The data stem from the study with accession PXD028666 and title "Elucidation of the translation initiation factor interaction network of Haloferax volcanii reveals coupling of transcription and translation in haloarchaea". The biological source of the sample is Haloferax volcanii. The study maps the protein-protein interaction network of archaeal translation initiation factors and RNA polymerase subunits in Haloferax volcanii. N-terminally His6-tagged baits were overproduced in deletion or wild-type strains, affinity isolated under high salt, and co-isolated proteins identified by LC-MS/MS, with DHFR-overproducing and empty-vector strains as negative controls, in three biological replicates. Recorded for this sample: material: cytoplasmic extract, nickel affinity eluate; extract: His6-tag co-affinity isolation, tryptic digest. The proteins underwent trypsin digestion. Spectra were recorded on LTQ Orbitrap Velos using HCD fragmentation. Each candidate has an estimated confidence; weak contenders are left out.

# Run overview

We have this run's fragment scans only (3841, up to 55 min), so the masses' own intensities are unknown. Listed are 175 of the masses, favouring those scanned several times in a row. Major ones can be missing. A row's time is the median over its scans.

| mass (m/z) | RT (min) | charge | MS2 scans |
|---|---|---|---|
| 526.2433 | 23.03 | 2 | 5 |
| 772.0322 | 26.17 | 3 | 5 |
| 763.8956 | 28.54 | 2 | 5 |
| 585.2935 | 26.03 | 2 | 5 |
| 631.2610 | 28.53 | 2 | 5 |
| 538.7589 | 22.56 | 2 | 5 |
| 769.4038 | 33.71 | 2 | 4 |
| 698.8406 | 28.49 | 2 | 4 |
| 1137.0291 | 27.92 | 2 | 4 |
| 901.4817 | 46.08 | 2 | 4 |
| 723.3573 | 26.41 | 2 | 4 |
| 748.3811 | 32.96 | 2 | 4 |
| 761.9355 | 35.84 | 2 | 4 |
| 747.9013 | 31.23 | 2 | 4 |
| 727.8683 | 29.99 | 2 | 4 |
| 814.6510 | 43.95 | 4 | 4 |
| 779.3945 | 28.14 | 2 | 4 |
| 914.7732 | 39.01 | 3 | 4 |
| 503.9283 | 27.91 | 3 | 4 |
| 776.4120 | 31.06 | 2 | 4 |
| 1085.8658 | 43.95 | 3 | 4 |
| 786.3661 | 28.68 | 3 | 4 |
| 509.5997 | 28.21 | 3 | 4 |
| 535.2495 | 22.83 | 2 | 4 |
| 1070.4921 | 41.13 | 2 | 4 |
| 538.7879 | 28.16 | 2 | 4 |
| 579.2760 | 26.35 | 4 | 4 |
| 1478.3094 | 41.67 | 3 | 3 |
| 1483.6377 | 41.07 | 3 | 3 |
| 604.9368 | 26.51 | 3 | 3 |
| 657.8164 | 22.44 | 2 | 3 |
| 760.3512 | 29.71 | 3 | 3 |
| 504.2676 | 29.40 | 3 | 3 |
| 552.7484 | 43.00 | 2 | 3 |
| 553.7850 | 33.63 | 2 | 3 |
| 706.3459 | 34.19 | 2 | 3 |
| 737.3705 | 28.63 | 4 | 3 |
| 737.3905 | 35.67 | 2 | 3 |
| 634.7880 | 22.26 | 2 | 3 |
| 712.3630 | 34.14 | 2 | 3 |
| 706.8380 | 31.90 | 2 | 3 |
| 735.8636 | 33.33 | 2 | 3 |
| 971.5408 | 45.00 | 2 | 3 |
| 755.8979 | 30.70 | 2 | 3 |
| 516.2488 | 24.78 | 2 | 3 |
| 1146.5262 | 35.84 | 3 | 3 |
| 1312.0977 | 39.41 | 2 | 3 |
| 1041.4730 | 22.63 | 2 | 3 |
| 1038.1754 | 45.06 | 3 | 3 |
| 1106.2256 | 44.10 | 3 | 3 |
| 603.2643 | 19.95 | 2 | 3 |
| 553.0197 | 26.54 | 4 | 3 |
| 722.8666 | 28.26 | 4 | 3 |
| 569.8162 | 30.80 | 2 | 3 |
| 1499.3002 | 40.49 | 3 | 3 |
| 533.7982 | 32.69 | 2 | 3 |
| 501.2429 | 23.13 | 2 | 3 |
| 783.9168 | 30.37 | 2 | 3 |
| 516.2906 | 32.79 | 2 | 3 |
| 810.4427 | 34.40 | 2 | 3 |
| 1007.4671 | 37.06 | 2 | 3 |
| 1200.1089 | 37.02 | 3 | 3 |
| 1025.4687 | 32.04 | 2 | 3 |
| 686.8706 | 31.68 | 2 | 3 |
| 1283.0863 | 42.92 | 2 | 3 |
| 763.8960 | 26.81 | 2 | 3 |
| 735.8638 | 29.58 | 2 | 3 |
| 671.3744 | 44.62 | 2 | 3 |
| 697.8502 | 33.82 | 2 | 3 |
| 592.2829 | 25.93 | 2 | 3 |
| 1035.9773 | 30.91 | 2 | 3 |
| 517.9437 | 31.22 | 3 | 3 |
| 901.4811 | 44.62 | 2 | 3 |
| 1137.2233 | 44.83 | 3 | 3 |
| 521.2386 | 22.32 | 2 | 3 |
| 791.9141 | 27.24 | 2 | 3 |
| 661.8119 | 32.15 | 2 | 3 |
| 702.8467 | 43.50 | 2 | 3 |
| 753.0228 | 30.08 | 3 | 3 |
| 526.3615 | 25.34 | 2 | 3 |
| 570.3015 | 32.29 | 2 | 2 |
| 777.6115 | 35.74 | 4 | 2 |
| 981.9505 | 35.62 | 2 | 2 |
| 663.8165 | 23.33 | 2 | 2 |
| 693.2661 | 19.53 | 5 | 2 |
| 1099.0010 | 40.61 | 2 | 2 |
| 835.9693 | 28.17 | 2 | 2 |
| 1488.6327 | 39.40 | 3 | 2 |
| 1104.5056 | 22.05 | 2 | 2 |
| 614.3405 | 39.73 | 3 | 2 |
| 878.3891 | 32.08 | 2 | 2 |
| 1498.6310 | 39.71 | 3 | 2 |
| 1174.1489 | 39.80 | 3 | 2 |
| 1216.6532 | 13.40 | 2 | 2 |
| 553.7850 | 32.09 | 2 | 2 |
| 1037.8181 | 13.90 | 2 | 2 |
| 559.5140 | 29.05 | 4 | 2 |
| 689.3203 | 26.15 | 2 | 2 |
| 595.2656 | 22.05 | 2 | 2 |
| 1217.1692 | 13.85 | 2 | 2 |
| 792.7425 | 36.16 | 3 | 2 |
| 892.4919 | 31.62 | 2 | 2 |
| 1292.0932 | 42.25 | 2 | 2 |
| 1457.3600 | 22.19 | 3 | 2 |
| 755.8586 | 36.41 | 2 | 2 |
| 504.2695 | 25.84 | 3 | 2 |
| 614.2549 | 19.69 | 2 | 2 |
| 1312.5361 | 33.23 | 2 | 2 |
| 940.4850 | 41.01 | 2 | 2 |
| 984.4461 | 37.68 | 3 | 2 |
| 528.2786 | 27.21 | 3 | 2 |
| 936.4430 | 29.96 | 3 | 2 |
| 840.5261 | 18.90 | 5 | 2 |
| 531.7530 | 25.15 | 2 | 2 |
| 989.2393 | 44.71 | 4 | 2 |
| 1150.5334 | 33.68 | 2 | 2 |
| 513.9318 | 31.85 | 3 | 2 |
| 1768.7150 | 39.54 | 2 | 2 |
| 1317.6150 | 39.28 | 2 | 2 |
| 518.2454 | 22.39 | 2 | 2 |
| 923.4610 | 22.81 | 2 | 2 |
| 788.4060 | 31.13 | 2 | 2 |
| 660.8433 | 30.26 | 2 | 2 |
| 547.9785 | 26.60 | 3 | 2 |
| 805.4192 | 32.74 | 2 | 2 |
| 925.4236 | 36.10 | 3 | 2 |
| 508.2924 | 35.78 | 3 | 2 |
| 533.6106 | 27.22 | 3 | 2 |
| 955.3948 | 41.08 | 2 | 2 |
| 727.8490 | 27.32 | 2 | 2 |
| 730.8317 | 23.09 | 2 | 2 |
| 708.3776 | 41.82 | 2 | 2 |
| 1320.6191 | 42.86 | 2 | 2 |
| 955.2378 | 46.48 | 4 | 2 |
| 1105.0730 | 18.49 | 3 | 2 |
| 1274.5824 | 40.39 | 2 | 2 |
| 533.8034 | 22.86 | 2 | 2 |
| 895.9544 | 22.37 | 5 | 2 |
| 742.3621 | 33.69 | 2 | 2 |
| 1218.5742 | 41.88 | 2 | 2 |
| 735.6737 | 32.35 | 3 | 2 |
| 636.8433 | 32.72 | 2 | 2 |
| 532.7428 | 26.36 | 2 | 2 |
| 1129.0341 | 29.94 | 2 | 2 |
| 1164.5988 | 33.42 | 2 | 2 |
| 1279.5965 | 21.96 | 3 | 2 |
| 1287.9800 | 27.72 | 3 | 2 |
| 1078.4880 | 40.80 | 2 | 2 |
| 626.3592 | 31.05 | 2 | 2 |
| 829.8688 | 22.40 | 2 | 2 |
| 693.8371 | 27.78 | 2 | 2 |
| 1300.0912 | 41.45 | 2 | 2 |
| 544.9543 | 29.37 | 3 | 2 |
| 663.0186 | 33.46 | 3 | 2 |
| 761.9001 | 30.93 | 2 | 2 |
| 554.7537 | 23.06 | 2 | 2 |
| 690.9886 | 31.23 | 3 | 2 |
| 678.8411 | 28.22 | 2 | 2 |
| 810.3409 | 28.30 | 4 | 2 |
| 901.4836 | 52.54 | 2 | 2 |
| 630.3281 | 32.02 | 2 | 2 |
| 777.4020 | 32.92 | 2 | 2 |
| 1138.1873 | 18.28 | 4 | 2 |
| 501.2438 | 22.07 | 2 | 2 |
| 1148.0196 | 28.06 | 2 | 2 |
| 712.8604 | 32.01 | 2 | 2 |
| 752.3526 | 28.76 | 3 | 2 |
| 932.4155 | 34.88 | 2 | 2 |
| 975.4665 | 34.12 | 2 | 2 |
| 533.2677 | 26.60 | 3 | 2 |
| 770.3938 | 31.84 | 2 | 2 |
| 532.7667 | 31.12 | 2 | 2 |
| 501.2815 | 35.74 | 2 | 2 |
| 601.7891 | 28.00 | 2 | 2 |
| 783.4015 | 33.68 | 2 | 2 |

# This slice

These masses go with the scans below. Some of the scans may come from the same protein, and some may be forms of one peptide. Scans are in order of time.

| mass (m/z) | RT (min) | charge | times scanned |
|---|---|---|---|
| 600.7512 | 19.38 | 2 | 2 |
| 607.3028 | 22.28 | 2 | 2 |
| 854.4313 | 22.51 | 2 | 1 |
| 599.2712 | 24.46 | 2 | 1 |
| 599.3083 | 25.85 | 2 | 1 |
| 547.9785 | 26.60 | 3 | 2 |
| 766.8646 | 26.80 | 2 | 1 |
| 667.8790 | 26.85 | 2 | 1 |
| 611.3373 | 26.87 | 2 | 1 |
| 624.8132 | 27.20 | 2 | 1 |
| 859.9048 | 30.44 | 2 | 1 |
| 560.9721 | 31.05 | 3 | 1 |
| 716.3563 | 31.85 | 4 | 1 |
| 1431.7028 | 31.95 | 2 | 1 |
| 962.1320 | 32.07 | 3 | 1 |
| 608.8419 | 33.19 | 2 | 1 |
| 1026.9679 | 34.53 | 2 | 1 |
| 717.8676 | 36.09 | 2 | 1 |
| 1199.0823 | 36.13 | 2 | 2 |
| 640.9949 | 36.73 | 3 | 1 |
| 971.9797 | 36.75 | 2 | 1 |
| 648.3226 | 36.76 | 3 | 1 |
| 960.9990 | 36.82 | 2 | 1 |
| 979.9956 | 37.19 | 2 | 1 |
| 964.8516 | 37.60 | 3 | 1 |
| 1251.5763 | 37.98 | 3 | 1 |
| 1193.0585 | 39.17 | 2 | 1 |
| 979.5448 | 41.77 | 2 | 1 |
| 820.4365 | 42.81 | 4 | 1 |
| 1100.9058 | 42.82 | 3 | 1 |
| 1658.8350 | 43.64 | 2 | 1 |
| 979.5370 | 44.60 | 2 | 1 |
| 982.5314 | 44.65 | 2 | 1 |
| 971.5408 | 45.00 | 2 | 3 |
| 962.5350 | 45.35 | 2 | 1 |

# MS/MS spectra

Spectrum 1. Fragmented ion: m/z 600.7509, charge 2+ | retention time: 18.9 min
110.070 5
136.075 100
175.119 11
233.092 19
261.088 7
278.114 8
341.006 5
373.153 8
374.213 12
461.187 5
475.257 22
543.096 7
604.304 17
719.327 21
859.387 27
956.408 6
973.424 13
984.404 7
Leading candidate: YNGM[Oxidation]DETAQR
Match confidence: 99%
From: Aldo/keto reductase (JK351_04475, A0A8T5CLV1)
Peak annotations: 175.119 = y1 | 374.213 = y3 | 475.257 = y4 | 604.304 = y5 | 719.327 = y6 | 278.114 = b2 | 859.387 = y8-CH4SO | 973.424 = y9-CH4SO | 261.088 = b2-NH3 | 136.075 = Y immonium

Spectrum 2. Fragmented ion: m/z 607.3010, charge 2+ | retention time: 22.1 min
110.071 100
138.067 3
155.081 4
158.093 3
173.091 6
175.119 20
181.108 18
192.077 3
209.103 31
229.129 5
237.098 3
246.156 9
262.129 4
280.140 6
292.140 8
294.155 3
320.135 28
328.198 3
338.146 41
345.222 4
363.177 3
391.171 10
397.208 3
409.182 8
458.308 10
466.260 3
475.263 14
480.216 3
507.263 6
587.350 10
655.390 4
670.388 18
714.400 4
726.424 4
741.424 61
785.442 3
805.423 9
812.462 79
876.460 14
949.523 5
Leading candidate: EAHAAM[Oxidation]ELVAR
Match confidence: 99%
From: Arginase (rocF, D4GZ04)
Peak annotations: 175.119 = y1 | 246.156 = y2 | 345.222 = y3 | 458.308 = y4 | 587.350 = y5 | 805.423 = y7 | 876.460 = y8 | 507.263 = y9++ | 338.146 = b3 | 409.182 = b4 | 480.216 = b5 | 158.093 = y1-NH3 | 229.129 = y2-NH3 | 328.198 = y3-NH3 | 670.388 = y6-CH4SO | 741.424 = y7-CH4SO | 812.462 = y8-CH4SO | 949.523 = y9-CH4SO | 475.263 = y9-CH4SO++ | 320.135 = b3-H2O | 391.171 = b4-H2O | 173.091 = a2 | 181.108 = int(AH-CO) | 209.103 = int(AH) | 280.140 = int(AHA) | 110.071 = H immonium

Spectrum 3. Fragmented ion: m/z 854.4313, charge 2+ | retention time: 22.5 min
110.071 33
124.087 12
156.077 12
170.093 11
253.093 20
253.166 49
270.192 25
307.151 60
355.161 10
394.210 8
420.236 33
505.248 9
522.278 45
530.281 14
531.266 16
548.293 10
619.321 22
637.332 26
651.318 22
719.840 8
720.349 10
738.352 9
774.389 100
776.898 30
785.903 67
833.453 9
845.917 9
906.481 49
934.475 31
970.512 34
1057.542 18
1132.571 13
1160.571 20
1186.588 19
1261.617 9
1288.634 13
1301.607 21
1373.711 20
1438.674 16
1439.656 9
Leading candidate: unidentified

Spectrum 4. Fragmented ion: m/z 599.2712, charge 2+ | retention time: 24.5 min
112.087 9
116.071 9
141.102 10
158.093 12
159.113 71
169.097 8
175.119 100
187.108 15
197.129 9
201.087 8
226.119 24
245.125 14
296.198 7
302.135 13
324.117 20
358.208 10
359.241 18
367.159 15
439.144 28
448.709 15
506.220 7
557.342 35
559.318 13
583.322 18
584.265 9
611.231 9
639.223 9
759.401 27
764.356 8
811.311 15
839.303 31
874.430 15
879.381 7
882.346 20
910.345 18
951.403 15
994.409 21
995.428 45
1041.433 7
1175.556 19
Leading candidate: SVDDAEAEAIR and a sodium ion in place of a proton (+21.982 Da), position not fixed by the fragments
Match confidence: 90%
From: Arginase (rocF, D4GZ04)
Peak annotations: 175.119 = y1 | 359.241 = y3 | 559.318 = y5 | 759.401 = y7 | 874.430 = y8 | 506.220 = y9++ | 187.108 = b2 | 324.117 = b3 | 439.144 = b4 | 639.223 = b6 | 839.303 = b8 | 910.345 = b9 | 158.093 = y1-NH3 | 994.409 = y9-NH3 | 169.097 = b2-H2O | 159.113 = a2 | 611.231 = a6 | 811.311 = a8 | 882.346 = a9 | 201.087 = int(AE) | 112.087 = R-NH3 immonium

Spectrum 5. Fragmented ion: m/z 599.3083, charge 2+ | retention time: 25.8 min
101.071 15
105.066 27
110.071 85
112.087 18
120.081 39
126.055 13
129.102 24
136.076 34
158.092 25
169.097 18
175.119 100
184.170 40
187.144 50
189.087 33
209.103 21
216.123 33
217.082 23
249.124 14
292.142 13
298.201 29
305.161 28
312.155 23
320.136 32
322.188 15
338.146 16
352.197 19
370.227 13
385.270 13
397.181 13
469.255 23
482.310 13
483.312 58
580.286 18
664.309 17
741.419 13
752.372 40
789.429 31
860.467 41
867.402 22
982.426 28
Against scan 2, this peptide measures about 15.99 Da lighter. The peaks in common include that scan's b3 and y1. Shifted by that mass: that scan's y7 to 789.429, y8 to 860.467.
Leading candidate: EAHAAMELVAR
Match confidence: 90%
From: Arginase (rocF, D4GZ04)
Peak annotations: 175.119 = y1 | 789.429 = y7 | 860.467 = y8 | 338.146 = b3 | 158.092 = y1-NH3 | 320.136 = b3-H2O | 110.071 = H immonium | 112.087 = R-NH3 immonium

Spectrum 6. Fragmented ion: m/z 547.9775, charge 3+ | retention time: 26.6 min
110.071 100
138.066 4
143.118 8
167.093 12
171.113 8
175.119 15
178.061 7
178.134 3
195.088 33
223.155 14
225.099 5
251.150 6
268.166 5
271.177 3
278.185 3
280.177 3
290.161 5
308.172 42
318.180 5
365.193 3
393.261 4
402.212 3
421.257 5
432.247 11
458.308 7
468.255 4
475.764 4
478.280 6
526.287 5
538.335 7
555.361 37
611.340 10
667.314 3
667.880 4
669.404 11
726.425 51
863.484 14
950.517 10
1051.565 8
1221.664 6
Leading candidate: IGHIGLTSHGNPGLIR
Match confidence: 99%
From: Aldo/keto reductase (JK351_04475, A0A8T5CLV1)
Peak annotations: 175.119 = y1 | 458.308 = y4 | 555.361 = y5 | 278.185 = y5++ | 669.404 = y6 | 726.425 = y7 | 863.484 = y8 | 432.247 = y8++ | 950.517 = y9 | 475.764 = y9++ | 1051.565 = y10 | 526.287 = y10++ | 1221.664 = y12 | 611.340 = y12++ | 667.880 = y13++ | 171.113 = b2 | 308.172 = b3 | 421.257 = b4 | 478.280 = b5 | 271.177 = y2-NH3 | 538.335 = y5-NH3 | 290.161 = b3-H2O | 143.118 = a2 | 280.177 = a3 | 393.261 = a4 | 167.093 = int(GH-CO) | 195.088 = int(GH) | 223.155 = int(HI-CO) | 225.099 = int(SH) | 251.150 = int(HI) | 268.166 = int(PGL) | 365.193 = int(GHIG) | 110.071 = H immonium

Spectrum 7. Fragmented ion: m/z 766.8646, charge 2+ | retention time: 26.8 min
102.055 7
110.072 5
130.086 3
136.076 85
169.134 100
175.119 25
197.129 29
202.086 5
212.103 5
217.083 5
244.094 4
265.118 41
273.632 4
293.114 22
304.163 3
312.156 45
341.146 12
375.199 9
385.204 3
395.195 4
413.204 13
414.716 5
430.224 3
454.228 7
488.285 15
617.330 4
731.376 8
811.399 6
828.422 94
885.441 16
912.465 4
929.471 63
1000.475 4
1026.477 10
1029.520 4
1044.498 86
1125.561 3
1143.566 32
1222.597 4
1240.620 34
Leading candidate: YEPVDTPNEIAER
Match confidence: 99%
From: Aldo/keto reductase (JK351_04475, A0A8T5CLV1)
Peak annotations: 175.119 = y1 | 304.163 = y2 | 375.199 = y3 | 488.285 = y4 | 617.330 = y5 | 731.376 = y6 | 828.422 = y7 | 414.716 = y7++ | 929.471 = y8 | 1044.498 = y9 | 1143.566 = y10 | 1240.620 = y11 | 293.114 = b2 | 811.399 = y7-NH3 | 1125.561 = y10-H2O | 265.118 = a2 | 169.134 = int(PV-CO) | 197.129 = int(PV) | 212.103 = int(PN) | 217.083 = int(DT) | 244.094 = int(NE) | 312.156 = int(PVD) | 341.146 = int(PNE) | 413.204 = int(PVDT) | 454.228 = int(PNEI) | 102.055 = E immonium | 136.076 = Y immonium

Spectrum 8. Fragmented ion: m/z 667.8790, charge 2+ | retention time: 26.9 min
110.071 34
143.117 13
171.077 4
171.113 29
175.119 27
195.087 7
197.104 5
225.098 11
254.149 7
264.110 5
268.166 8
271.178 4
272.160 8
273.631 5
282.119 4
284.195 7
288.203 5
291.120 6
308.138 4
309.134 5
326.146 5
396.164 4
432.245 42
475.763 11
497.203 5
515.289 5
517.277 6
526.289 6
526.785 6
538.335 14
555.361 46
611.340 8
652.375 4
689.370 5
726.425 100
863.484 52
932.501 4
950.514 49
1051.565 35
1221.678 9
Relative to scan 6, the neutral mass is about 307.17 Da lighter. Shared peaks include scan 6's y8, y8++, y9, y9++, y10, y10++, y12 and y12++.
Leading candidate: IGLTSHGNPGLIR
Match confidence: 99%
From: Aldo/keto reductase (JK351_04475, A0A8T5CLV1)
Peak annotations: 175.119 = y1 | 288.203 = y2 | 555.361 = y5 | 726.425 = y7 | 863.484 = y8 | 432.245 = y8++ | 950.514 = y9 | 475.763 = y9++ | 1051.565 = y10 | 526.289 = y10++ | 1221.678 = y12 | 611.340 = y12++ | 171.113 = b2 | 284.195 = b3 | 271.178 = y2-NH3 | 538.335 = y5-NH3 | 652.375 = y6-NH3 | 932.501 = y9-H2O | 517.277 = y10-H2O++ | 143.117 = a2 | 195.087 = int(HG) | 197.104 = int(SH-CO) | 225.098 = int(SH) | 254.149 = int(GLT-H2O) | 264.110 = int(SHG-H2O) | 268.166 = int(PGL) | 272.160 = int(GLT) | 282.119 = int(SHG) | 326.146 = int(TSH) | 396.164 = int(SHGN) | 110.071 = H immonium

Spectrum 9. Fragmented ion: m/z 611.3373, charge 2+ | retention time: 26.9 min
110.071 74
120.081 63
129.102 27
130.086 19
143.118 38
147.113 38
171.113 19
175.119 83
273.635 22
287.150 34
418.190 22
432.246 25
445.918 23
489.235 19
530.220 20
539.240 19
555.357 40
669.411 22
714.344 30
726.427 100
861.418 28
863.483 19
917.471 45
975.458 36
Relative to scan 8, the neutral mass is about 113.08 Da lighter. Recurring here: scan 8's y1, y5, y7, y8 and y8++. Moved by the same mass: that scan's b3 to 171.113 (b2 here).
Leading candidate: GLTSHGNPGLIR
Match confidence: 99%
From: Aldo/keto reductase (JK351_04475, A0A8T5CLV1)
Peak annotations: 175.119 = y1 | 555.357 = y5 | 669.411 = y6 | 726.427 = y7 | 863.483 = y8 | 432.246 = y8++ | 171.113 = b2 | 143.118 = a2 | 110.071 = H immonium

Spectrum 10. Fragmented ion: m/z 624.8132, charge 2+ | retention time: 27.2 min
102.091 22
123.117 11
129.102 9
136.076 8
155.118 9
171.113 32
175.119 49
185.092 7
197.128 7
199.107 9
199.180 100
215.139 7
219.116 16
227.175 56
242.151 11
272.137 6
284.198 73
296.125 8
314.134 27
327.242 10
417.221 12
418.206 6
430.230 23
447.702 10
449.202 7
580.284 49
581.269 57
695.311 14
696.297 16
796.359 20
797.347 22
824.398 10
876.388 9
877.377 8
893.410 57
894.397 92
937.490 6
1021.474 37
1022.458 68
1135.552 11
Leading candidate: ILGAPTDYGAN[Deamidated]R
Match confidence: 90%
From: Arginase (rocF, D4GZ04)
Peak annotations: 175.119 = y1 | 418.206 = y4 | 581.269 = y5 | 696.297 = y6 | 797.347 = y7 | 894.397 = y8 | 447.702 = y8++ | 1022.458 = y10 | 227.175 = b2 | 284.198 = b3 | 272.137 = y2-H2O | 876.388 = y8-H2O | 877.377 = y8-NH3 | 199.180 = a2 | 171.113 = int(LG) | 199.107 = int(PT) | 242.151 = int(LGA) | 296.125 = int(PTD-H2O) | 314.134 = int(PTD) | 136.076 = Y immonium

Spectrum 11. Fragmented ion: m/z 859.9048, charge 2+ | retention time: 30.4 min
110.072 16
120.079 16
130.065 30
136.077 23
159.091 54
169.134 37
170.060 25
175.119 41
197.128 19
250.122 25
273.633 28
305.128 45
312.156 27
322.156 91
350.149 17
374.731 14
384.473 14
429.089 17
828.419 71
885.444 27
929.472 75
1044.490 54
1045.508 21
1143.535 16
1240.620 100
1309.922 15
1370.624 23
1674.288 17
Relative to scan 7, the neutral mass is about 186.08 Da heavier. Recurring here: that scan's y1, y7, y8, y9 and y11.
Leading candidate: WYEPVDTPNEIAER
Match confidence: 90%
From: Aldo/keto reductase (JK351_04475, A0A8T5CLV1)
Peak annotations: 175.119 = y1 | 828.419 = y7 | 929.472 = y8 | 1044.490 = y9 | 1240.620 = y11 | 350.149 = b2 | 322.156 = a2 | 169.134 = int(PV-CO) | 197.128 = int(PV) | 312.156 = int(PVD) | 136.077 = Y immonium | 159.091 = W immonium

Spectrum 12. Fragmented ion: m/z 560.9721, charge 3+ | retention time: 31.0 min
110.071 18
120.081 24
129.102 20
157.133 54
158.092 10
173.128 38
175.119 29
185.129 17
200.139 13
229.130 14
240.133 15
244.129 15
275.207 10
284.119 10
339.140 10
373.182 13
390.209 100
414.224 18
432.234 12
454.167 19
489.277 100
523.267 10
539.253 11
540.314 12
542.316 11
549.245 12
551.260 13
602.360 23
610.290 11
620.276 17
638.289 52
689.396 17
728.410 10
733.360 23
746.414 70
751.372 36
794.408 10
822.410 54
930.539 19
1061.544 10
Leading candidate: ALGGDHSIAIGSLVGSAR
Match confidence: 99%
From: Arginase (rocF, D4GZ04)
Peak annotations: 175.119 = y1 | 390.209 = y4 | 489.277 = y5 | 602.360 = y6 | 689.396 = y7 | 746.414 = y8 | 930.539 = y10 | 185.129 = b2 | 551.260 = b6 | 638.289 = b7 | 751.372 = b8 | 822.410 = b9 | 158.092 = y1-NH3 | 229.130 = y2-NH3 | 373.182 = y4-NH3 | 728.410 = y8-H2O | 620.276 = b7-H2O | 733.360 = b8-H2O | 1061.544 = b12-H2O | 157.133 = a2 | 610.290 = a7 | 244.129 = int(VGS) | 110.071 = H immonium

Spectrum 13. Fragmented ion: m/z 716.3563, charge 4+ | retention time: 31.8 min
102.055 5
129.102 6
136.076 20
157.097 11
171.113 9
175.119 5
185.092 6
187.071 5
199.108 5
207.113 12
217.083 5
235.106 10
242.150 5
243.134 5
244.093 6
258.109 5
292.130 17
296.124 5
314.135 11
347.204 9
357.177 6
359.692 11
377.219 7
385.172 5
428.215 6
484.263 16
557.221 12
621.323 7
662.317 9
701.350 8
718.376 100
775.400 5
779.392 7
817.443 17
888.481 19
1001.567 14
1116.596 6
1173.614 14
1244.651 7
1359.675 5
Leading candidate: YAGLAGELESAGVSPTDAGDLAVPHHATR
Match confidence: 99%
From: Arginase (rocF, D4GZ04)
Peak annotations: 175.119 = y1 | 347.204 = y3 | 484.263 = y4 | 621.323 = y5 | 718.376 = y6 | 359.692 = y6++ | 817.443 = y7 | 888.481 = y8 | 1001.567 = y9 | 1116.596 = y10 | 1173.614 = y11 | 1244.651 = y12 | 1359.675 = y13 | 779.392 = y15++ | 235.106 = b2 | 292.130 = b3 | 662.317 = b7 | 775.400 = b8 | 701.350 = y6-NH3 | 207.113 = a2 | 129.102 = int(GV-CO) | 157.097 = int(GV) | 171.113 = int(GL) | 185.092 = int(SP) | 187.071 = int(GE) | 199.108 = int(PT) | 217.083 = int(ES) | 242.150 = int(AGL) | 243.134 = int(EL) | 244.093 = int(DAG) | 258.109 = int(AGE) | 296.124 = int(PTD-H2O) | 314.135 = int(PTD) | 357.177 = int(AGDL) | 385.172 = int(PTDA) | 557.221 = int(PTDAGD) | 102.055 = E immonium | 136.076 = Y immonium

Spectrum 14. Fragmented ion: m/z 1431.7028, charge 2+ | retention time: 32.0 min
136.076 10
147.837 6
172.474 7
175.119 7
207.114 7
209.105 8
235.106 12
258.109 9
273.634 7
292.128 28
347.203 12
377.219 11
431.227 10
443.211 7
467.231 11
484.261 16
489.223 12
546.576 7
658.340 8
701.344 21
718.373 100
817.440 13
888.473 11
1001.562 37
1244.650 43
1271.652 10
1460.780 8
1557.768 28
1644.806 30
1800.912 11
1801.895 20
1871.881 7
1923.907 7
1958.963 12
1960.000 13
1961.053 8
The same neutral mass as scan 13, in a different charge state and at about the same time. Recurring here: that scan's y1, y3, y4, y6, y7, y8, y9 and y12.
Leading candidate: YAGLAGELESAGVSPTDAGDLAVPHHATR
Match confidence: 99%
From: Arginase (rocF, D4GZ04)
Peak annotations: 175.119 = y1 | 347.203 = y3 | 484.261 = y4 | 718.373 = y6 | 817.440 = y7 | 888.473 = y8 | 1001.562 = y9 | 1244.650 = y12 | 1557.768 = y15 | 1644.806 = y16 | 1958.963 = y20 | 235.106 = b2 | 292.128 = b3 | 467.231 = y4-NH3 | 701.344 = y6-NH3 | 207.114 = a2 | 258.109 = int(AGE) | 443.211 = int(PHHA) | 136.076 = Y immonium

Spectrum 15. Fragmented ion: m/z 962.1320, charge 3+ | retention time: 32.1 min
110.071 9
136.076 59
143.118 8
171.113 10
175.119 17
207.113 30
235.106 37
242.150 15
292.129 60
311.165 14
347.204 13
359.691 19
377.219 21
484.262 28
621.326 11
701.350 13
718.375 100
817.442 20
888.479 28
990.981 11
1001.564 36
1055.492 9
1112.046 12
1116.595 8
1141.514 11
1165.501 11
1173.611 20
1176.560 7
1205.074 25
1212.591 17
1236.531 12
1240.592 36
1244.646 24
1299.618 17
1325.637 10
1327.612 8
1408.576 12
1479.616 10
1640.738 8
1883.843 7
Relative to scan 13, the neutral mass is about 21.98 Da heavier. Recurring here: that scan's y6, y6++, y7, y8, y9, y10, y11 and y12.
Leading candidate: YAGLAGELESAGVSPTDAGDLAVPHHATR and a sodium ion in place of a proton (+21.982 Da), position not fixed by the fragments
Match confidence: 90%
From: Arginase (rocF, D4GZ04)
Peak annotations: 175.119 = y1 | 347.204 = y3 | 484.262 = y4 | 621.326 = y5 | 311.165 = y5++ | 718.375 = y6 | 359.691 = y6++ | 817.442 = y7 | 888.479 = y8 | 1001.564 = y9 | 1116.595 = y10 | 1173.611 = y11 | 1244.646 = y12 | 1055.492 = y21++ | 1112.046 = y22++ | 1176.560 = y23++ | 1205.074 = y24++ | 1325.637 = y27++ | 235.106 = b2 | 292.129 = b3 | 1141.514 = b12 | 1240.592 = b13 | 1327.612 = b14 | 1640.738 = b17 | 1883.843 = b20 | 701.350 = y6-NH3 | 207.113 = a2 | 1212.591 = a13 | 1299.618 = a14 | 143.118 = int(GL-CO) | 171.113 = int(GL) | 242.150 = int(AGL) | 110.071 = H immonium | 136.076 = Y immonium

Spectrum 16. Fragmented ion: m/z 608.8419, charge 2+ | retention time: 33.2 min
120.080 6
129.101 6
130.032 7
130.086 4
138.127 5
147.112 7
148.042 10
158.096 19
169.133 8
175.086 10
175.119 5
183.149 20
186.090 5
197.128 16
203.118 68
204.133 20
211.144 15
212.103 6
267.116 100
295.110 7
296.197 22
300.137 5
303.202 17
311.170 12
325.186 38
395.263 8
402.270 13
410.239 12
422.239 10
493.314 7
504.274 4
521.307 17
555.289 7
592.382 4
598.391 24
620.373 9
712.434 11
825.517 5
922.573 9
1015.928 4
Leading candidate: M[Oxidation]FPLNPVVVGK
Match confidence: 99%
From: Aldo/keto reductase (JK351_04475, A0A8T5CLV1)
Peak annotations: 147.112 = y1 | 204.133 = y2 | 303.202 = y3 | 402.270 = y4 | 598.391 = y6 | 712.434 = y7 | 825.517 = y8 | 922.573 = y9 | 295.110 = b2 | 129.101 = y1-H2O | 130.086 = y1-NH3 | 555.289 = b5-CH4SO | 267.116 = a2 | 296.197 = int(PVV) | 311.170 = int(NPV) | 325.186 = int(PLN) | 395.263 = int(PVVV) | 410.239 = int(NPVV) | 422.239 = int(PLNP) | 521.307 = int(PLNPV) | 620.373 = int(PLNPVV) | 120.080 = F immonium

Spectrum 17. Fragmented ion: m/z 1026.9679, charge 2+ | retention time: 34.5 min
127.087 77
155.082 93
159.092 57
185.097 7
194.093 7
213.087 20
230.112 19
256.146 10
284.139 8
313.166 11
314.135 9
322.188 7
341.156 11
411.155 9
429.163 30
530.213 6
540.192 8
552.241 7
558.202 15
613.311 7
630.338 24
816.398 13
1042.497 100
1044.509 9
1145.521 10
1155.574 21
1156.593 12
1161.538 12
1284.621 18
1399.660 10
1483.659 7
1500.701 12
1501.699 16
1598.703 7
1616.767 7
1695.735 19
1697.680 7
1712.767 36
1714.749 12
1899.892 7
Leading candidate: GPWPDTDELPEADRPFPN
Match confidence: 99%
From: Aldo/keto reductase (JK351_04475, A0A8T5CLV1)
Peak annotations: 230.112 = y2 | 630.338 = y5 | 816.398 = y7 | 1042.497 = y9 | 1155.574 = y10 | 1284.621 = y11 | 1399.660 = y12 | 1500.701 = y13 | 1712.767 = y15 | 155.082 = b2 | 341.156 = b3 | 213.087 = y2-NH3 | 613.311 = y5-NH3 | 1483.659 = y13-NH3 | 1598.703 = y14-NH3 | 1695.735 = y15-NH3 | 127.087 = a2 | 313.166 = a3 | 256.146 = int(PW-CO) | 284.139 = int(PW) | 314.135 = int(PDT) | 429.163 = int(PDTD) | 558.202 = int(PDTDE) | 159.092 = W immonium | 1501.699 = y13 M+1

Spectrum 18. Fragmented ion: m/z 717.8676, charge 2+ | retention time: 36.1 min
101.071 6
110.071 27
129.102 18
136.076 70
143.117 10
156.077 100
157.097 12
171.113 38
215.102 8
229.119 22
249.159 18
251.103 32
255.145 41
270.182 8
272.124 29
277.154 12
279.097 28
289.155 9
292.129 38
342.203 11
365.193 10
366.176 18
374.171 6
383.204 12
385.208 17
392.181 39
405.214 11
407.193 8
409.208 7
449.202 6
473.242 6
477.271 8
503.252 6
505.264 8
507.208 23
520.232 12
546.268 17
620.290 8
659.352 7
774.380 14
Leading candidate: LGVDYIDLYQVH
Match confidence: 99%
From: Aldo/keto reductase (JK351_04475, A0A8T5CLV1)
Peak annotations: 156.077 = y1 | 255.145 = y2 | 383.204 = y3 | 546.268 = y4 | 659.352 = y5 | 774.380 = y6 | 171.113 = b2 | 270.182 = b3 | 385.208 = b4 | 365.193 = y3-H2O | 366.176 = y3-NH3 | 143.117 = a2 | 129.102 = int(GV-CO) | 157.097 = int(GV) | 215.102 = int(VD) | 229.119 = int(ID) | 249.159 = int(YI-CO) | 251.103 = int(DY-CO) | 272.124 = int(GVD) | 277.154 = int(YI) | 279.097 = int(DY) | 292.129 = int(YQ) | 342.203 = int(IDL) | 392.181 = int(DYI) | 405.214 = int(LYQ) | 505.264 = int(YIDL) | 507.208 = int(DYID) | 101.071 = Q immonium | 110.071 = H immonium | 136.076 = Y immonium

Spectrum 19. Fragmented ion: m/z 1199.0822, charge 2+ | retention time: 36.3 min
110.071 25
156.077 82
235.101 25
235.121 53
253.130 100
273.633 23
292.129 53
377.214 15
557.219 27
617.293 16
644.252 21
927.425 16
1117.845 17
Against scan 13, this peptide measures about 465.25 Da lighter. Recurring here: that scan's b3. Moved by the same mass: scan 13's y5 to 156.077 (y1 here), y6 to 253.130 (y2 here).
Leading candidate: YAGLAGELESAGVSPTDAGDLAVPH
Match confidence: 60%
From: Arginase (rocF, D4GZ04), if the peptide is right
Peak annotations: 156.077 = y1 | 253.130 = y2 | 292.129 = b3 | 235.121 = y2-H2O | 557.219 = int(PTDAGD) | 110.071 = H immonium

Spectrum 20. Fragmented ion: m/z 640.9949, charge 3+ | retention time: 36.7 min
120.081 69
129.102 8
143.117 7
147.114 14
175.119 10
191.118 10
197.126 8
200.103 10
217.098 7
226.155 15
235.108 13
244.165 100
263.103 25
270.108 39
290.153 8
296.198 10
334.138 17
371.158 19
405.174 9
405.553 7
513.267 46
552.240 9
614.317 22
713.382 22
Leading candidate: FDFAAAQGLTSVVTPGDPK
Match confidence: 90%
From: Aldo/keto reductase (JK351_04475, A0A8T5CLV1)
Peak annotations: 147.114 = y1 | 244.165 = y2 | 513.267 = y5 | 614.317 = y6 | 713.382 = y7 | 263.103 = b2 | 552.240 = b5 | 129.102 = y1-H2O | 226.155 = y2-H2O | 235.108 = a2 | 200.103 = int(AQ) | 270.108 = int(PGD) | 290.153 = int(FAA) | 334.138 = int(DFA) | 371.158 = int(TPGD) | 405.174 = int(DFAA) | 120.081 = F immonium

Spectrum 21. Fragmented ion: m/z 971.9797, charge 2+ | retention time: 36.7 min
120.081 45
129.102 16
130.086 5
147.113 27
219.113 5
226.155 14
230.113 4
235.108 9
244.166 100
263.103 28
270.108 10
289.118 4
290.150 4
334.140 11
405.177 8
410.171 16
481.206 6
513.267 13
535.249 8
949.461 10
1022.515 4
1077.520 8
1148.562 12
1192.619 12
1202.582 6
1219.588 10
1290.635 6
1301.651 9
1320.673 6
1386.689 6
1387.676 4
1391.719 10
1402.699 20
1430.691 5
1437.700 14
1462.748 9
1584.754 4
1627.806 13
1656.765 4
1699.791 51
Leading candidate: none found

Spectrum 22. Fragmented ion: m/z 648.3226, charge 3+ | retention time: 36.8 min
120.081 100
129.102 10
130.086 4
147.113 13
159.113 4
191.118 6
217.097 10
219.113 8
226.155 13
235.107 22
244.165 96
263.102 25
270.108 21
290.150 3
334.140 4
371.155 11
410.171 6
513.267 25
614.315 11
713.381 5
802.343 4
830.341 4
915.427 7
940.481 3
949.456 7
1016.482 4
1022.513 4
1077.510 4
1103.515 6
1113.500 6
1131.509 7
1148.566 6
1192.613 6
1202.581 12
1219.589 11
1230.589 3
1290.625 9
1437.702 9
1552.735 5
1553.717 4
Leading candidate: unassigned

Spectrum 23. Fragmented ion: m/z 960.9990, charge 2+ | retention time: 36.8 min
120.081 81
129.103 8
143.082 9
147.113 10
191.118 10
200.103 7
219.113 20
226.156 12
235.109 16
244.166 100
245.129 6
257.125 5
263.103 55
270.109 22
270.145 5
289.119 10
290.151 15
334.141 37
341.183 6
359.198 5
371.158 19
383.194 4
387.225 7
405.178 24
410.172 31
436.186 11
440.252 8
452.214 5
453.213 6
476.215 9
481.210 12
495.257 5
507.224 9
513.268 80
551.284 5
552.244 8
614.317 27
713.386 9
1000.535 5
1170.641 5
Same neutral mass as scan 20, at another charge and at about the same time. The peaks in common include that scan's b2, b5, y1, y2, y5, y6 and y7.
Leading candidate: FDFAAAQGLTSVVTPGDPK
Match confidence: 90%
From: Aldo/keto reductase (JK351_04475, A0A8T5CLV1)
Peak annotations: 147.113 = y1 | 244.166 = y2 | 359.198 = y3 | 513.268 = y5 | 614.317 = y6 | 713.386 = y7 | 1000.535 = y10 | 1170.641 = y12 | 263.103 = b2 | 410.172 = b3 | 481.210 = b4 | 552.244 = b5 | 129.103 = y1-H2O | 226.156 = y2-H2O | 341.183 = y3-H2O | 495.257 = y5-H2O | 235.109 = a2 | 453.213 = a4 | 143.082 = int(AA) | 191.118 = int(FA-CO) | 200.103 = int(AQ) | 219.113 = int(FA) | 257.125 = int(AQG) | 270.109 = int(PGD) | 290.151 = int(FAA) | 334.141 = int(DFA) | 371.158 = int(TPGD) | 387.225 = int(TSVV) | 405.178 = int(DFAA) | 120.081 = F immonium

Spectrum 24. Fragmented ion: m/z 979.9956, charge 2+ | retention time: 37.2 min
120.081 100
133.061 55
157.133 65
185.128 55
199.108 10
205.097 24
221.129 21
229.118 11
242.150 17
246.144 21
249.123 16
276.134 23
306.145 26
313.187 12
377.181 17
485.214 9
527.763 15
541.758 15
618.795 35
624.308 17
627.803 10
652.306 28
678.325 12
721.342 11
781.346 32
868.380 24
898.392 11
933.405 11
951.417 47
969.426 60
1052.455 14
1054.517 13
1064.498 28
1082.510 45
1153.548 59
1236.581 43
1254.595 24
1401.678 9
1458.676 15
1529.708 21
Leading candidate: ALGDTGHESTIATFGAIALN
Match confidence: 99%
From: Aldo/keto reductase (JK351_04475, A0A8T5CLV1)
Peak annotations: 133.061 = y1 | 246.144 = y2 | 185.128 = b2 | 242.150 = b3 | 652.306 = b7 | 781.346 = b8 | 868.380 = b9 | 969.426 = b10 | 485.214 = b10++ | 1082.510 = b11 | 541.758 = b11++ | 1153.548 = b12 | 1254.595 = b13 | 627.803 = b13++ | 1458.676 = b15 | 1529.708 = b16 | 229.118 = y2-NH3 | 951.417 = b10-H2O | 1064.498 = b11-H2O | 1236.581 = b13-H2O | 618.795 = b13-H2O++ | 157.133 = a2 | 624.308 = a7 | 1054.517 = a11 | 205.097 = int(FG) | 221.129 = int(TF-CO) | 249.123 = int(TF) | 276.134 = int(FGA) | 306.145 = int(TFG) | 313.187 = int(GAIA) | 377.181 = int(ATFG) | 120.081 = F immonium

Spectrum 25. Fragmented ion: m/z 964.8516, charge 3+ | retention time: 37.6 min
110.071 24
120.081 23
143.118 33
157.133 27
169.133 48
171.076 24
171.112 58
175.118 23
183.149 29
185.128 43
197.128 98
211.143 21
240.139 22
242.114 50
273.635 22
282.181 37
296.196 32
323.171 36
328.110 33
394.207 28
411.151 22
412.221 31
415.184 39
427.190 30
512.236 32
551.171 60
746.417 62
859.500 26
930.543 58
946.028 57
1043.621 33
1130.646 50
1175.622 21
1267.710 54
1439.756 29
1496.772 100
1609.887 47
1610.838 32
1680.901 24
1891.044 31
Against scan 12, this peptide measures about 1211.64 Da heavier. Shared peaks include that scan's y1, y8 and y10.
Leading candidate: AVSTALAEGTTPLALGGDHSIAIGSLVGSAR
Match confidence: 90%
From: Arginase (rocF, D4GZ04)
Peak annotations: 175.118 = y1 | 746.417 = y8 | 859.500 = y9 | 930.543 = y10 | 1043.621 = y11 | 1130.646 = y12 | 1267.710 = y13 | 1439.756 = y15 | 1496.772 = y16 | 1609.887 = y17 | 1680.901 = y18 | 1891.044 = y20 | 946.028 = y20++ | 1175.622 = y25++ | 171.112 = b2 | 240.139 = b3-H2O | 412.221 = b5-H2O | 143.118 = a2 | 157.133 = int(AL-CO) | 183.149 = int(PL-CO) | 185.128 = int(AL) | 211.143 = int(PL) | 282.181 = int(PLA) | 110.071 = H immonium

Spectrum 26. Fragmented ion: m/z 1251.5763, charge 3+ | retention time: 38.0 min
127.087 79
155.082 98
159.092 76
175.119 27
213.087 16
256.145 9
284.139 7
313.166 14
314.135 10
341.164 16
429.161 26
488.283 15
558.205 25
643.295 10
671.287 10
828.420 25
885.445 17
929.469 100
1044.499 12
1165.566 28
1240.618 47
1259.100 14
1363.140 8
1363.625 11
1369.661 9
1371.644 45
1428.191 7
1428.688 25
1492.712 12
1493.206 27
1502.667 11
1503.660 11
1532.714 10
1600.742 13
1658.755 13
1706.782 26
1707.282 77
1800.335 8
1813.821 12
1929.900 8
Compared with scan 17, this peptide measures about 1699.79 Da heavier. The peaks in common include that scan's b2 and b3. Shifted by that mass: scan 17's y2 to 1929.900 (y16 here).
Leading candidate: GPWPDTDELPEADRPFPNWYEPVDTPNEIAER
Match confidence: 99%
From: Aldo/keto reductase (JK351_04475, A0A8T5CLV1)
Peak annotations: 175.119 = y1 | 488.283 = y4 | 828.420 = y7 | 929.469 = y8 | 1044.499 = y9 | 1240.618 = y11 | 1369.661 = y12 | 1532.714 = y13 | 1929.900 = y16 | 1165.566 = y19++ | 1371.644 = y23++ | 1428.191 = y24++ | 1492.712 = y25++ | 1600.742 = y27++ | 1706.782 = y29++ | 155.082 = b2 | 341.164 = b3 | 1363.140 = y23-NH3++ | 1658.755 = b15-H2O | 1502.667 = b26-H2O++ | 127.087 = a2 | 313.166 = a3 | 213.087 = int(PD) | 256.145 = int(PW-CO) | 284.139 = int(PW) | 314.135 = int(PDT) | 429.161 = int(PDTD) | 558.205 = int(PDTDE) | 671.287 = int(PDTDEL) | 159.092 = W immonium | 1493.206 = y25++ M+1 | 1707.282 = y29++ M+1

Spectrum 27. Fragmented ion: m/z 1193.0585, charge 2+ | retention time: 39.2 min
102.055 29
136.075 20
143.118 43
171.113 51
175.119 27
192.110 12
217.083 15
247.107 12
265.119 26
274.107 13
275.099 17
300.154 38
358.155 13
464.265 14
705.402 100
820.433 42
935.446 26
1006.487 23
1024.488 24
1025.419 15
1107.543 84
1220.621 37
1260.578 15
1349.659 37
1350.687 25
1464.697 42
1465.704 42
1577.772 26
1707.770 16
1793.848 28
Leading candidate: GLEYESELDEITADDGALAAFR
Match confidence: 99%
From: Aldo/keto reductase (JK351_04475, A0A8T5CLV1)
Peak annotations: 175.119 = y1 | 464.265 = y4 | 705.402 = y7 | 820.433 = y8 | 935.446 = y9 | 1006.487 = y10 | 1107.543 = y11 | 1220.621 = y12 | 1349.659 = y13 | 1464.697 = y14 | 1577.772 = y15 | 1793.848 = y17 | 171.113 = b2 | 300.154 = b3 | 1260.578 = b11-H2O | 143.118 = a2 | 217.083 = int(ES) | 102.055 = E immonium | 136.075 = Y immonium | 1465.704 = y14 M+1

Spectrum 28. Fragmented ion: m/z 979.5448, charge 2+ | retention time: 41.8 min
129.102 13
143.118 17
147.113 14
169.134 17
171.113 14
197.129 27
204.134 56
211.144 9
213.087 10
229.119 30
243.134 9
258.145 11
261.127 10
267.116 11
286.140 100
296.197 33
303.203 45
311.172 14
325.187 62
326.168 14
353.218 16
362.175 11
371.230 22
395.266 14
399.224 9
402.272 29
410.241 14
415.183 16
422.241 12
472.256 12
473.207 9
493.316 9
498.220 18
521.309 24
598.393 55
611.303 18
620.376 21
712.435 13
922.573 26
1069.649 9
Relative to scan 16, the neutral mass is about 741.41 Da heavier. Shared peaks include scan 16's y1, y2, y3, y4, y6, y7 and y9.
Leading candidate: IDGLETLM[Oxidation]FPLNPVVVGK
Match confidence: 90%
From: Aldo/keto reductase (JK351_04475, A0A8T5CLV1)
Peak annotations: 147.113 = y1 | 204.134 = y2 | 303.203 = y3 | 402.272 = y4 | 598.393 = y6 | 712.435 = y7 | 922.573 = y9 | 1069.649 = y10 | 229.119 = b2 | 286.140 = b3 | 399.224 = b4 | 129.102 = y1-H2O | 611.303 = b6-H2O | 258.145 = a3 | 371.230 = a4 | 143.118 = int(GL-CO) | 169.134 = int(PV-CO) | 171.113 = int(GL) | 197.129 = int(PV) | 211.144 = int(PL) | 243.134 = int(LE) | 261.127 = int(LM[Oxidation]) | 296.197 = int(PVV) | 311.172 = int(NPV) | 325.187 = int(PLN) | 362.175 = int(TLM[Oxidation]) | 395.266 = int(PVVV) | 410.241 = int(NPVV) | 415.183 = int(DGLE) | 422.241 = int(PLNP) | 472.256 = int(FPLN) | 521.309 = int(PLNPV) | 620.376 = int(PLNPVV)

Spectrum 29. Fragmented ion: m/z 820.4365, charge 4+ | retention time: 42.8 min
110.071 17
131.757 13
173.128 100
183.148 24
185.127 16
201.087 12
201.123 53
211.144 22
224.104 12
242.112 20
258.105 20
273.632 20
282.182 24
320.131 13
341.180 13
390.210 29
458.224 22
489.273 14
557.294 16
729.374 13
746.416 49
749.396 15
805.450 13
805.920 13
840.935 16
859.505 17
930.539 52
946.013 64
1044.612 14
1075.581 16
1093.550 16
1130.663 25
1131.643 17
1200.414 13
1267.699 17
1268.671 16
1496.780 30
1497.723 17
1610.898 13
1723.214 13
Relative to scan 25, the neutral mass is about 386.18 Da heavier. The peaks in common include that scan's y8, y9, y10, y12, y13, y16 and y20++. Moved by the same mass: scan 25's b2 to 557.294 (b6 here).
Leading candidate: SLADAVSTALAEGTTPLALGGDHSIAIGSLVGSAR
Match confidence: 90%
From: Arginase (rocF, D4GZ04)
Peak annotations: 390.210 = y4 | 489.273 = y5 | 746.416 = y8 | 859.505 = y9 | 930.539 = y10 | 1130.663 = y12 | 1267.699 = y13 | 1496.780 = y16 | 805.450 = y17++ | 946.013 = y20++ | 1075.581 = y23++ | 201.123 = b2 | 458.224 = b5 | 557.294 = b6 | 173.128 = a2 | 183.148 = int(PL-CO) | 185.127 = int(LA) | 201.087 = int(AE) | 211.144 = int(PL) | 282.182 = int(PLA) | 110.071 = H immonium

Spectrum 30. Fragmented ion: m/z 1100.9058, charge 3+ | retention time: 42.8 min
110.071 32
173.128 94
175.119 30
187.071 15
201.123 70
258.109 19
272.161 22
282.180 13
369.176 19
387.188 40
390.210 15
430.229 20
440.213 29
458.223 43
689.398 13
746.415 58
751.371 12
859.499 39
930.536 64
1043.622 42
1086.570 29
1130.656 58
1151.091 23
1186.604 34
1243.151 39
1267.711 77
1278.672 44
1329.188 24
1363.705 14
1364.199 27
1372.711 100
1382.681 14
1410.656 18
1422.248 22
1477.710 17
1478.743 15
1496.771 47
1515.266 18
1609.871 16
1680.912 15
Compared with scan 29, this peptide measures about 21.98 Da heavier. Recurring here: scan 29's b5, y4, y8, y9, y10, y12, y13 and y16.
Leading candidate: SLADAVSTALAEGTTPLALGGDHSIAIGSLVGSAR plus a sodium ion in place of a proton (+21.982 Da), site not determined
Match confidence: 90%
From: Arginase (rocF, D4GZ04)
Peak annotations: 175.119 = y1 | 390.210 = y4 | 689.398 = y7 | 746.415 = y8 | 859.499 = y9 | 930.536 = y10 | 1043.622 = y11 | 1130.656 = y12 | 1267.711 = y13 | 1496.771 = y16 | 1609.871 = y17 | 1680.912 = y18 | 1151.091 = y24++ | 1186.604 = y25++ | 1243.151 = y26++ | 1278.672 = y27++ | 1329.188 = y28++ | 1372.711 = y29++ | 1422.248 = y30++ | 1515.266 = y32++ | 201.123 = b2 | 272.161 = b3 | 387.188 = b4 | 458.223 = b5 | 1410.656 = b15 | 1363.705 = y29-H2O++ | 1364.199 = y29-NH3++ | 369.176 = b4-H2O | 440.213 = b5-H2O | 173.128 = a2 | 430.229 = a5 | 1382.681 = a15 | 187.071 = int(AD) | 258.109 = int(ADA) | 282.180 = int(PLA) | 110.071 = H immonium

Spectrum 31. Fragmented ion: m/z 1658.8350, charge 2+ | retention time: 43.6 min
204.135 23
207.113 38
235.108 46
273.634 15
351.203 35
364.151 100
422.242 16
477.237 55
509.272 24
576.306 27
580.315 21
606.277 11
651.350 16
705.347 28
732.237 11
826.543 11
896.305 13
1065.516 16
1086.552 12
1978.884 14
Leading candidate: SFELVEVNPILDEHNETATLATELAASAFGK
Match confidence: 90%
From: Arginase (rocF, D4GZ04)
Peak annotations: 204.135 = y2 | 351.203 = y3 | 422.242 = y4 | 509.272 = y5 | 580.315 = y6 | 651.350 = y7 | 235.108 = b2 | 364.151 = b3 | 477.237 = b4 | 576.306 = b5 | 705.347 = b6 | 207.113 = a2

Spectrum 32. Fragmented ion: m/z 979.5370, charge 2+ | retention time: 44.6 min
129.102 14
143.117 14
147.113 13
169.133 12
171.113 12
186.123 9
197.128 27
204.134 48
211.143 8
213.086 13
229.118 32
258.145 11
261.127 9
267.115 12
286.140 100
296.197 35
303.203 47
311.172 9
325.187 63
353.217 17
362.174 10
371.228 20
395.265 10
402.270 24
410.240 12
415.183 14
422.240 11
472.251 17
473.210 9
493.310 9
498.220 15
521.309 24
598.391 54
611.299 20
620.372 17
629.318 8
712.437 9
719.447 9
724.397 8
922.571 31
The same precursor as scan 28, but 3 min later. The peaks in common include scan 28's b3, y1, y2, y3, y4, y6, y7 and y9.
Leading candidate: IDGLETLM[Oxidation]FPLNPVVVGK
Match confidence: 99%
From: Aldo/keto reductase (JK351_04475, A0A8T5CLV1)
Peak annotations: 147.113 = y1 | 204.134 = y2 | 303.203 = y3 | 402.270 = y4 | 598.391 = y6 | 712.437 = y7 | 922.571 = y9 | 229.118 = b2 | 286.140 = b3 | 629.318 = b6 | 129.102 = y1-H2O | 186.123 = y2-H2O | 611.299 = b6-H2O | 258.145 = a3 | 143.117 = int(GL-CO) | 169.133 = int(PV-CO) | 171.113 = int(GL) | 197.128 = int(PV) | 211.143 = int(PL) | 261.127 = int(LM[Oxidation]) | 296.197 = int(PVV) | 311.172 = int(NPV) | 325.187 = int(PLN) | 362.174 = int(TLM[Oxidation]) | 395.265 = int(PVVV) | 410.240 = int(NPVV) | 415.183 = int(DGLE) | 422.240 = int(PLNP) | 472.251 = int(FPLN) | 521.309 = int(PLNPV) | 620.372 = int(PLNPVV)

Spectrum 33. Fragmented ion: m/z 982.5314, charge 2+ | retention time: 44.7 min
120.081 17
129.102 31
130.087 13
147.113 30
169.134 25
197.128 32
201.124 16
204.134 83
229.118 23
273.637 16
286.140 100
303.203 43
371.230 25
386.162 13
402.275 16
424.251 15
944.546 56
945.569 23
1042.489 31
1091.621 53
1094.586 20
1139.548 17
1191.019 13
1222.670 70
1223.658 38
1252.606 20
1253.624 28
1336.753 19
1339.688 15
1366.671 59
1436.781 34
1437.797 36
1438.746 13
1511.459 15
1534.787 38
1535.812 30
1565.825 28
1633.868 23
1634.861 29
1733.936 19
Leading candidate: unknown

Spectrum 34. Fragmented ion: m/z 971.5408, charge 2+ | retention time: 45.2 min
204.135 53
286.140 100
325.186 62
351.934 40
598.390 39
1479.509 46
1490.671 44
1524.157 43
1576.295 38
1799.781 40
Against scan 32, the neutral mass is about 15.99 Da lighter. Recurring here: scan 32's b3, y2 and y6.
Leading candidate: IDGLETLMFPLNPVVVGK
Match confidence: 60%
From: Aldo/keto reductase (JK351_04475, A0A8T5CLV1), if the peptide is right
Peak annotations: 204.135 = y2 | 598.390 = y6 | 286.140 = b3 | 325.186 = int(PLN)

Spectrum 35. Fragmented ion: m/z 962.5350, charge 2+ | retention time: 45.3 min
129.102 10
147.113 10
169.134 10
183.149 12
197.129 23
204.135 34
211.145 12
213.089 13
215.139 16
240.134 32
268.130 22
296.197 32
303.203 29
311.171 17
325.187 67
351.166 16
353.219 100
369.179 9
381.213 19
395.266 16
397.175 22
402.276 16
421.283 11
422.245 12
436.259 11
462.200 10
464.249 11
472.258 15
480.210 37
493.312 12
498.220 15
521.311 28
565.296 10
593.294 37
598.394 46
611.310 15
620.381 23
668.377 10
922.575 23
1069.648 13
Compared with scan 32, this peptide measures about 34.00 Da lighter. Shared peaks include that scan's y1, y2, y3, y4, y6 and y9.
Leading candidate: ID[Dehydrated]GLETLMFPLNPVVVGK
Match confidence: 85%
From: Aldo/keto reductase (JK351_04475, A0A8T5CLV1)
Peak annotations: 147.113 = y1 | 204.135 = y2 | 303.203 = y3 | 402.276 = y4 | 598.394 = y6 | 922.575 = y9 | 1069.648 = y10 | 268.130 = b3 | 381.213 = b4 | 611.310 = b6 | 129.102 = y1-H2O | 593.294 = b6-H2O | 240.134 = a3 | 353.219 = a4 | 296.197 = int(PVV) | 311.171 = int(NPV) | 325.187 = int(PLN) | 395.266 = int(PVVV) | 397.175 = int(D[Dehydrated]GLE) | 472.258 = int(FPLN) | 521.311 = int(PLNPV) | 620.381 = int(PLNPVV)

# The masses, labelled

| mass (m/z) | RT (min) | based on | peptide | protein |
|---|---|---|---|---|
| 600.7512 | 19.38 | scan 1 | YNGM[Oxidation]DETAQR | Aldo/keto reductase (A0A8T5CLV1) |
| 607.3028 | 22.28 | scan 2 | EAHAAM[Oxidation]ELVAR | rocF |
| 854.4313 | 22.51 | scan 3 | unassigned | - |
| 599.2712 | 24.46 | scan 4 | SVDDAEAEAIR and a sodium ion in place of a proton (+21.982 Da), position not fixed by the fragments | rocF |
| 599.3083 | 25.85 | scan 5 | EAHAAMELVAR | rocF |
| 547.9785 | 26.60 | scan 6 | IGHIGLTSHGNPGLIR | Aldo/keto reductase (A0A8T5CLV1) |
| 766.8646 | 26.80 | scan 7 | YEPVDTPNEIAER | Aldo/keto reductase (A0A8T5CLV1) |
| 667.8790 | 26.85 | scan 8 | IGLTSHGNPGLIR | Aldo/keto reductase (A0A8T5CLV1) |
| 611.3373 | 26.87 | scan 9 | GLTSHGNPGLIR | Aldo/keto reductase (A0A8T5CLV1) |
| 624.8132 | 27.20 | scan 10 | ILGAPTDYGAN[Deamidated]R | rocF |
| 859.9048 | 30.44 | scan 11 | WYEPVDTPNEIAER | Aldo/keto reductase (A0A8T5CLV1) |
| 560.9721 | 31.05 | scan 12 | ALGGDHSIAIGSLVGSAR | rocF |
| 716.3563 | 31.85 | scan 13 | YAGLAGELESAGVSPTDAGDLAVPHHATR | rocF |
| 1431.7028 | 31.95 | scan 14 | YAGLAGELESAGVSPTDAGDLAVPHHATR | rocF |
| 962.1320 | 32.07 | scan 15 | YAGLAGELESAGVSPTDAGDLAVPHHATR with a sodium ion in place of a proton (+21.982 Da); the site is not settled | rocF |
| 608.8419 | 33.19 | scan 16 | M[Oxidation]FPLNPVVVGK | Aldo/keto reductase (A0A8T5CLV1) |
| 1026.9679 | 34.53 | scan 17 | GPWPDTDELPEADRPFPN | Aldo/keto reductase (A0A8T5CLV1) |
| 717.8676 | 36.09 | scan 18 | LGVDYIDLYQVH | Aldo/keto reductase (A0A8T5CLV1) |
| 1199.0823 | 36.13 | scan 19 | YAGLAGELESAGVSPTDAGDLAVPH (uncertain) | rocF, if the peptide is right |
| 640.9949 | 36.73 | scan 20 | FDFAAAQGLTSVVTPGDPK | Aldo/keto reductase (A0A8T5CLV1) |
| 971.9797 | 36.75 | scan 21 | unassigned | - |
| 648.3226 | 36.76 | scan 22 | unassigned | - |
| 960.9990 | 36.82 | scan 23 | FDFAAAQGLTSVVTPGDPK | Aldo/keto reductase (A0A8T5CLV1) |
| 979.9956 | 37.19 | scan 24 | ALGDTGHESTIATFGAIALN | Aldo/keto reductase (A0A8T5CLV1) |
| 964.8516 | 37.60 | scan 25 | AVSTALAEGTTPLALGGDHSIAIGSLVGSAR | rocF |
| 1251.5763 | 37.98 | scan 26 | GPWPDTDELPEADRPFPNWYEPVDTPNEIAER | Aldo/keto reductase (A0A8T5CLV1) |
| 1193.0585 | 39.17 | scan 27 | GLEYESELDEITADDGALAAFR | Aldo/keto reductase (A0A8T5CLV1) |
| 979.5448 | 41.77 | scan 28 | IDGLETLM[Oxidation]FPLNPVVVGK | Aldo/keto reductase (A0A8T5CLV1) |
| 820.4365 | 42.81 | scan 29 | SLADAVSTALAEGTTPLALGGDHSIAIGSLVGSAR | rocF |
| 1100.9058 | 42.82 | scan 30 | SLADAVSTALAEGTTPLALGGDHSIAIGSLVGSAR, carrying a sodium ion in place of a proton (+21.982 Da) at an undetermined site | rocF |
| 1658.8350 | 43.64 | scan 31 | SFELVEVNPILDEHNETATLATELAASAFGK | rocF |
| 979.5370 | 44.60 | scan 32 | IDGLETLM[Oxidation]FPLNPVVVGK | Aldo/keto reductase (A0A8T5CLV1) |
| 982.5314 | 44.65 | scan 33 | unassigned | - |
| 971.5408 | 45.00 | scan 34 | IDGLETLMFPLNPVVVGK (uncertain) | Aldo/keto reductase (A0A8T5CLV1), if the peptide is right |
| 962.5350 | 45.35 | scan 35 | ID[Dehydrated]GLETLMFPLNPVVVGK | Aldo/keto reductase (A0A8T5CLV1) |

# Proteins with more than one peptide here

- Scans 1, 6, 7, 8, 9, 11, 16, 17, 18, 20, 23, 24, 26, 27, 28, 32 and 35: 14 peptides of Aldo/keto reductase (JK351_04475, A0A8T5CLV1). These scans cover residues 5-24, 95-128, 136-151, 157-174, 204-254 and 266-275 of its 294 residues. Scan 34 may belong here too.
- Scans 2, 4, 5, 10, 12, 13, 14, 15, 25, 29, 30 and 31: 8 peptides of Arginase (rocF, D4GZ04). These scans cover residues 7-18, 30-58, 79-113, 176-186, 250-260 and 266-296 of its 299 residues. Scan 19 may belong here too.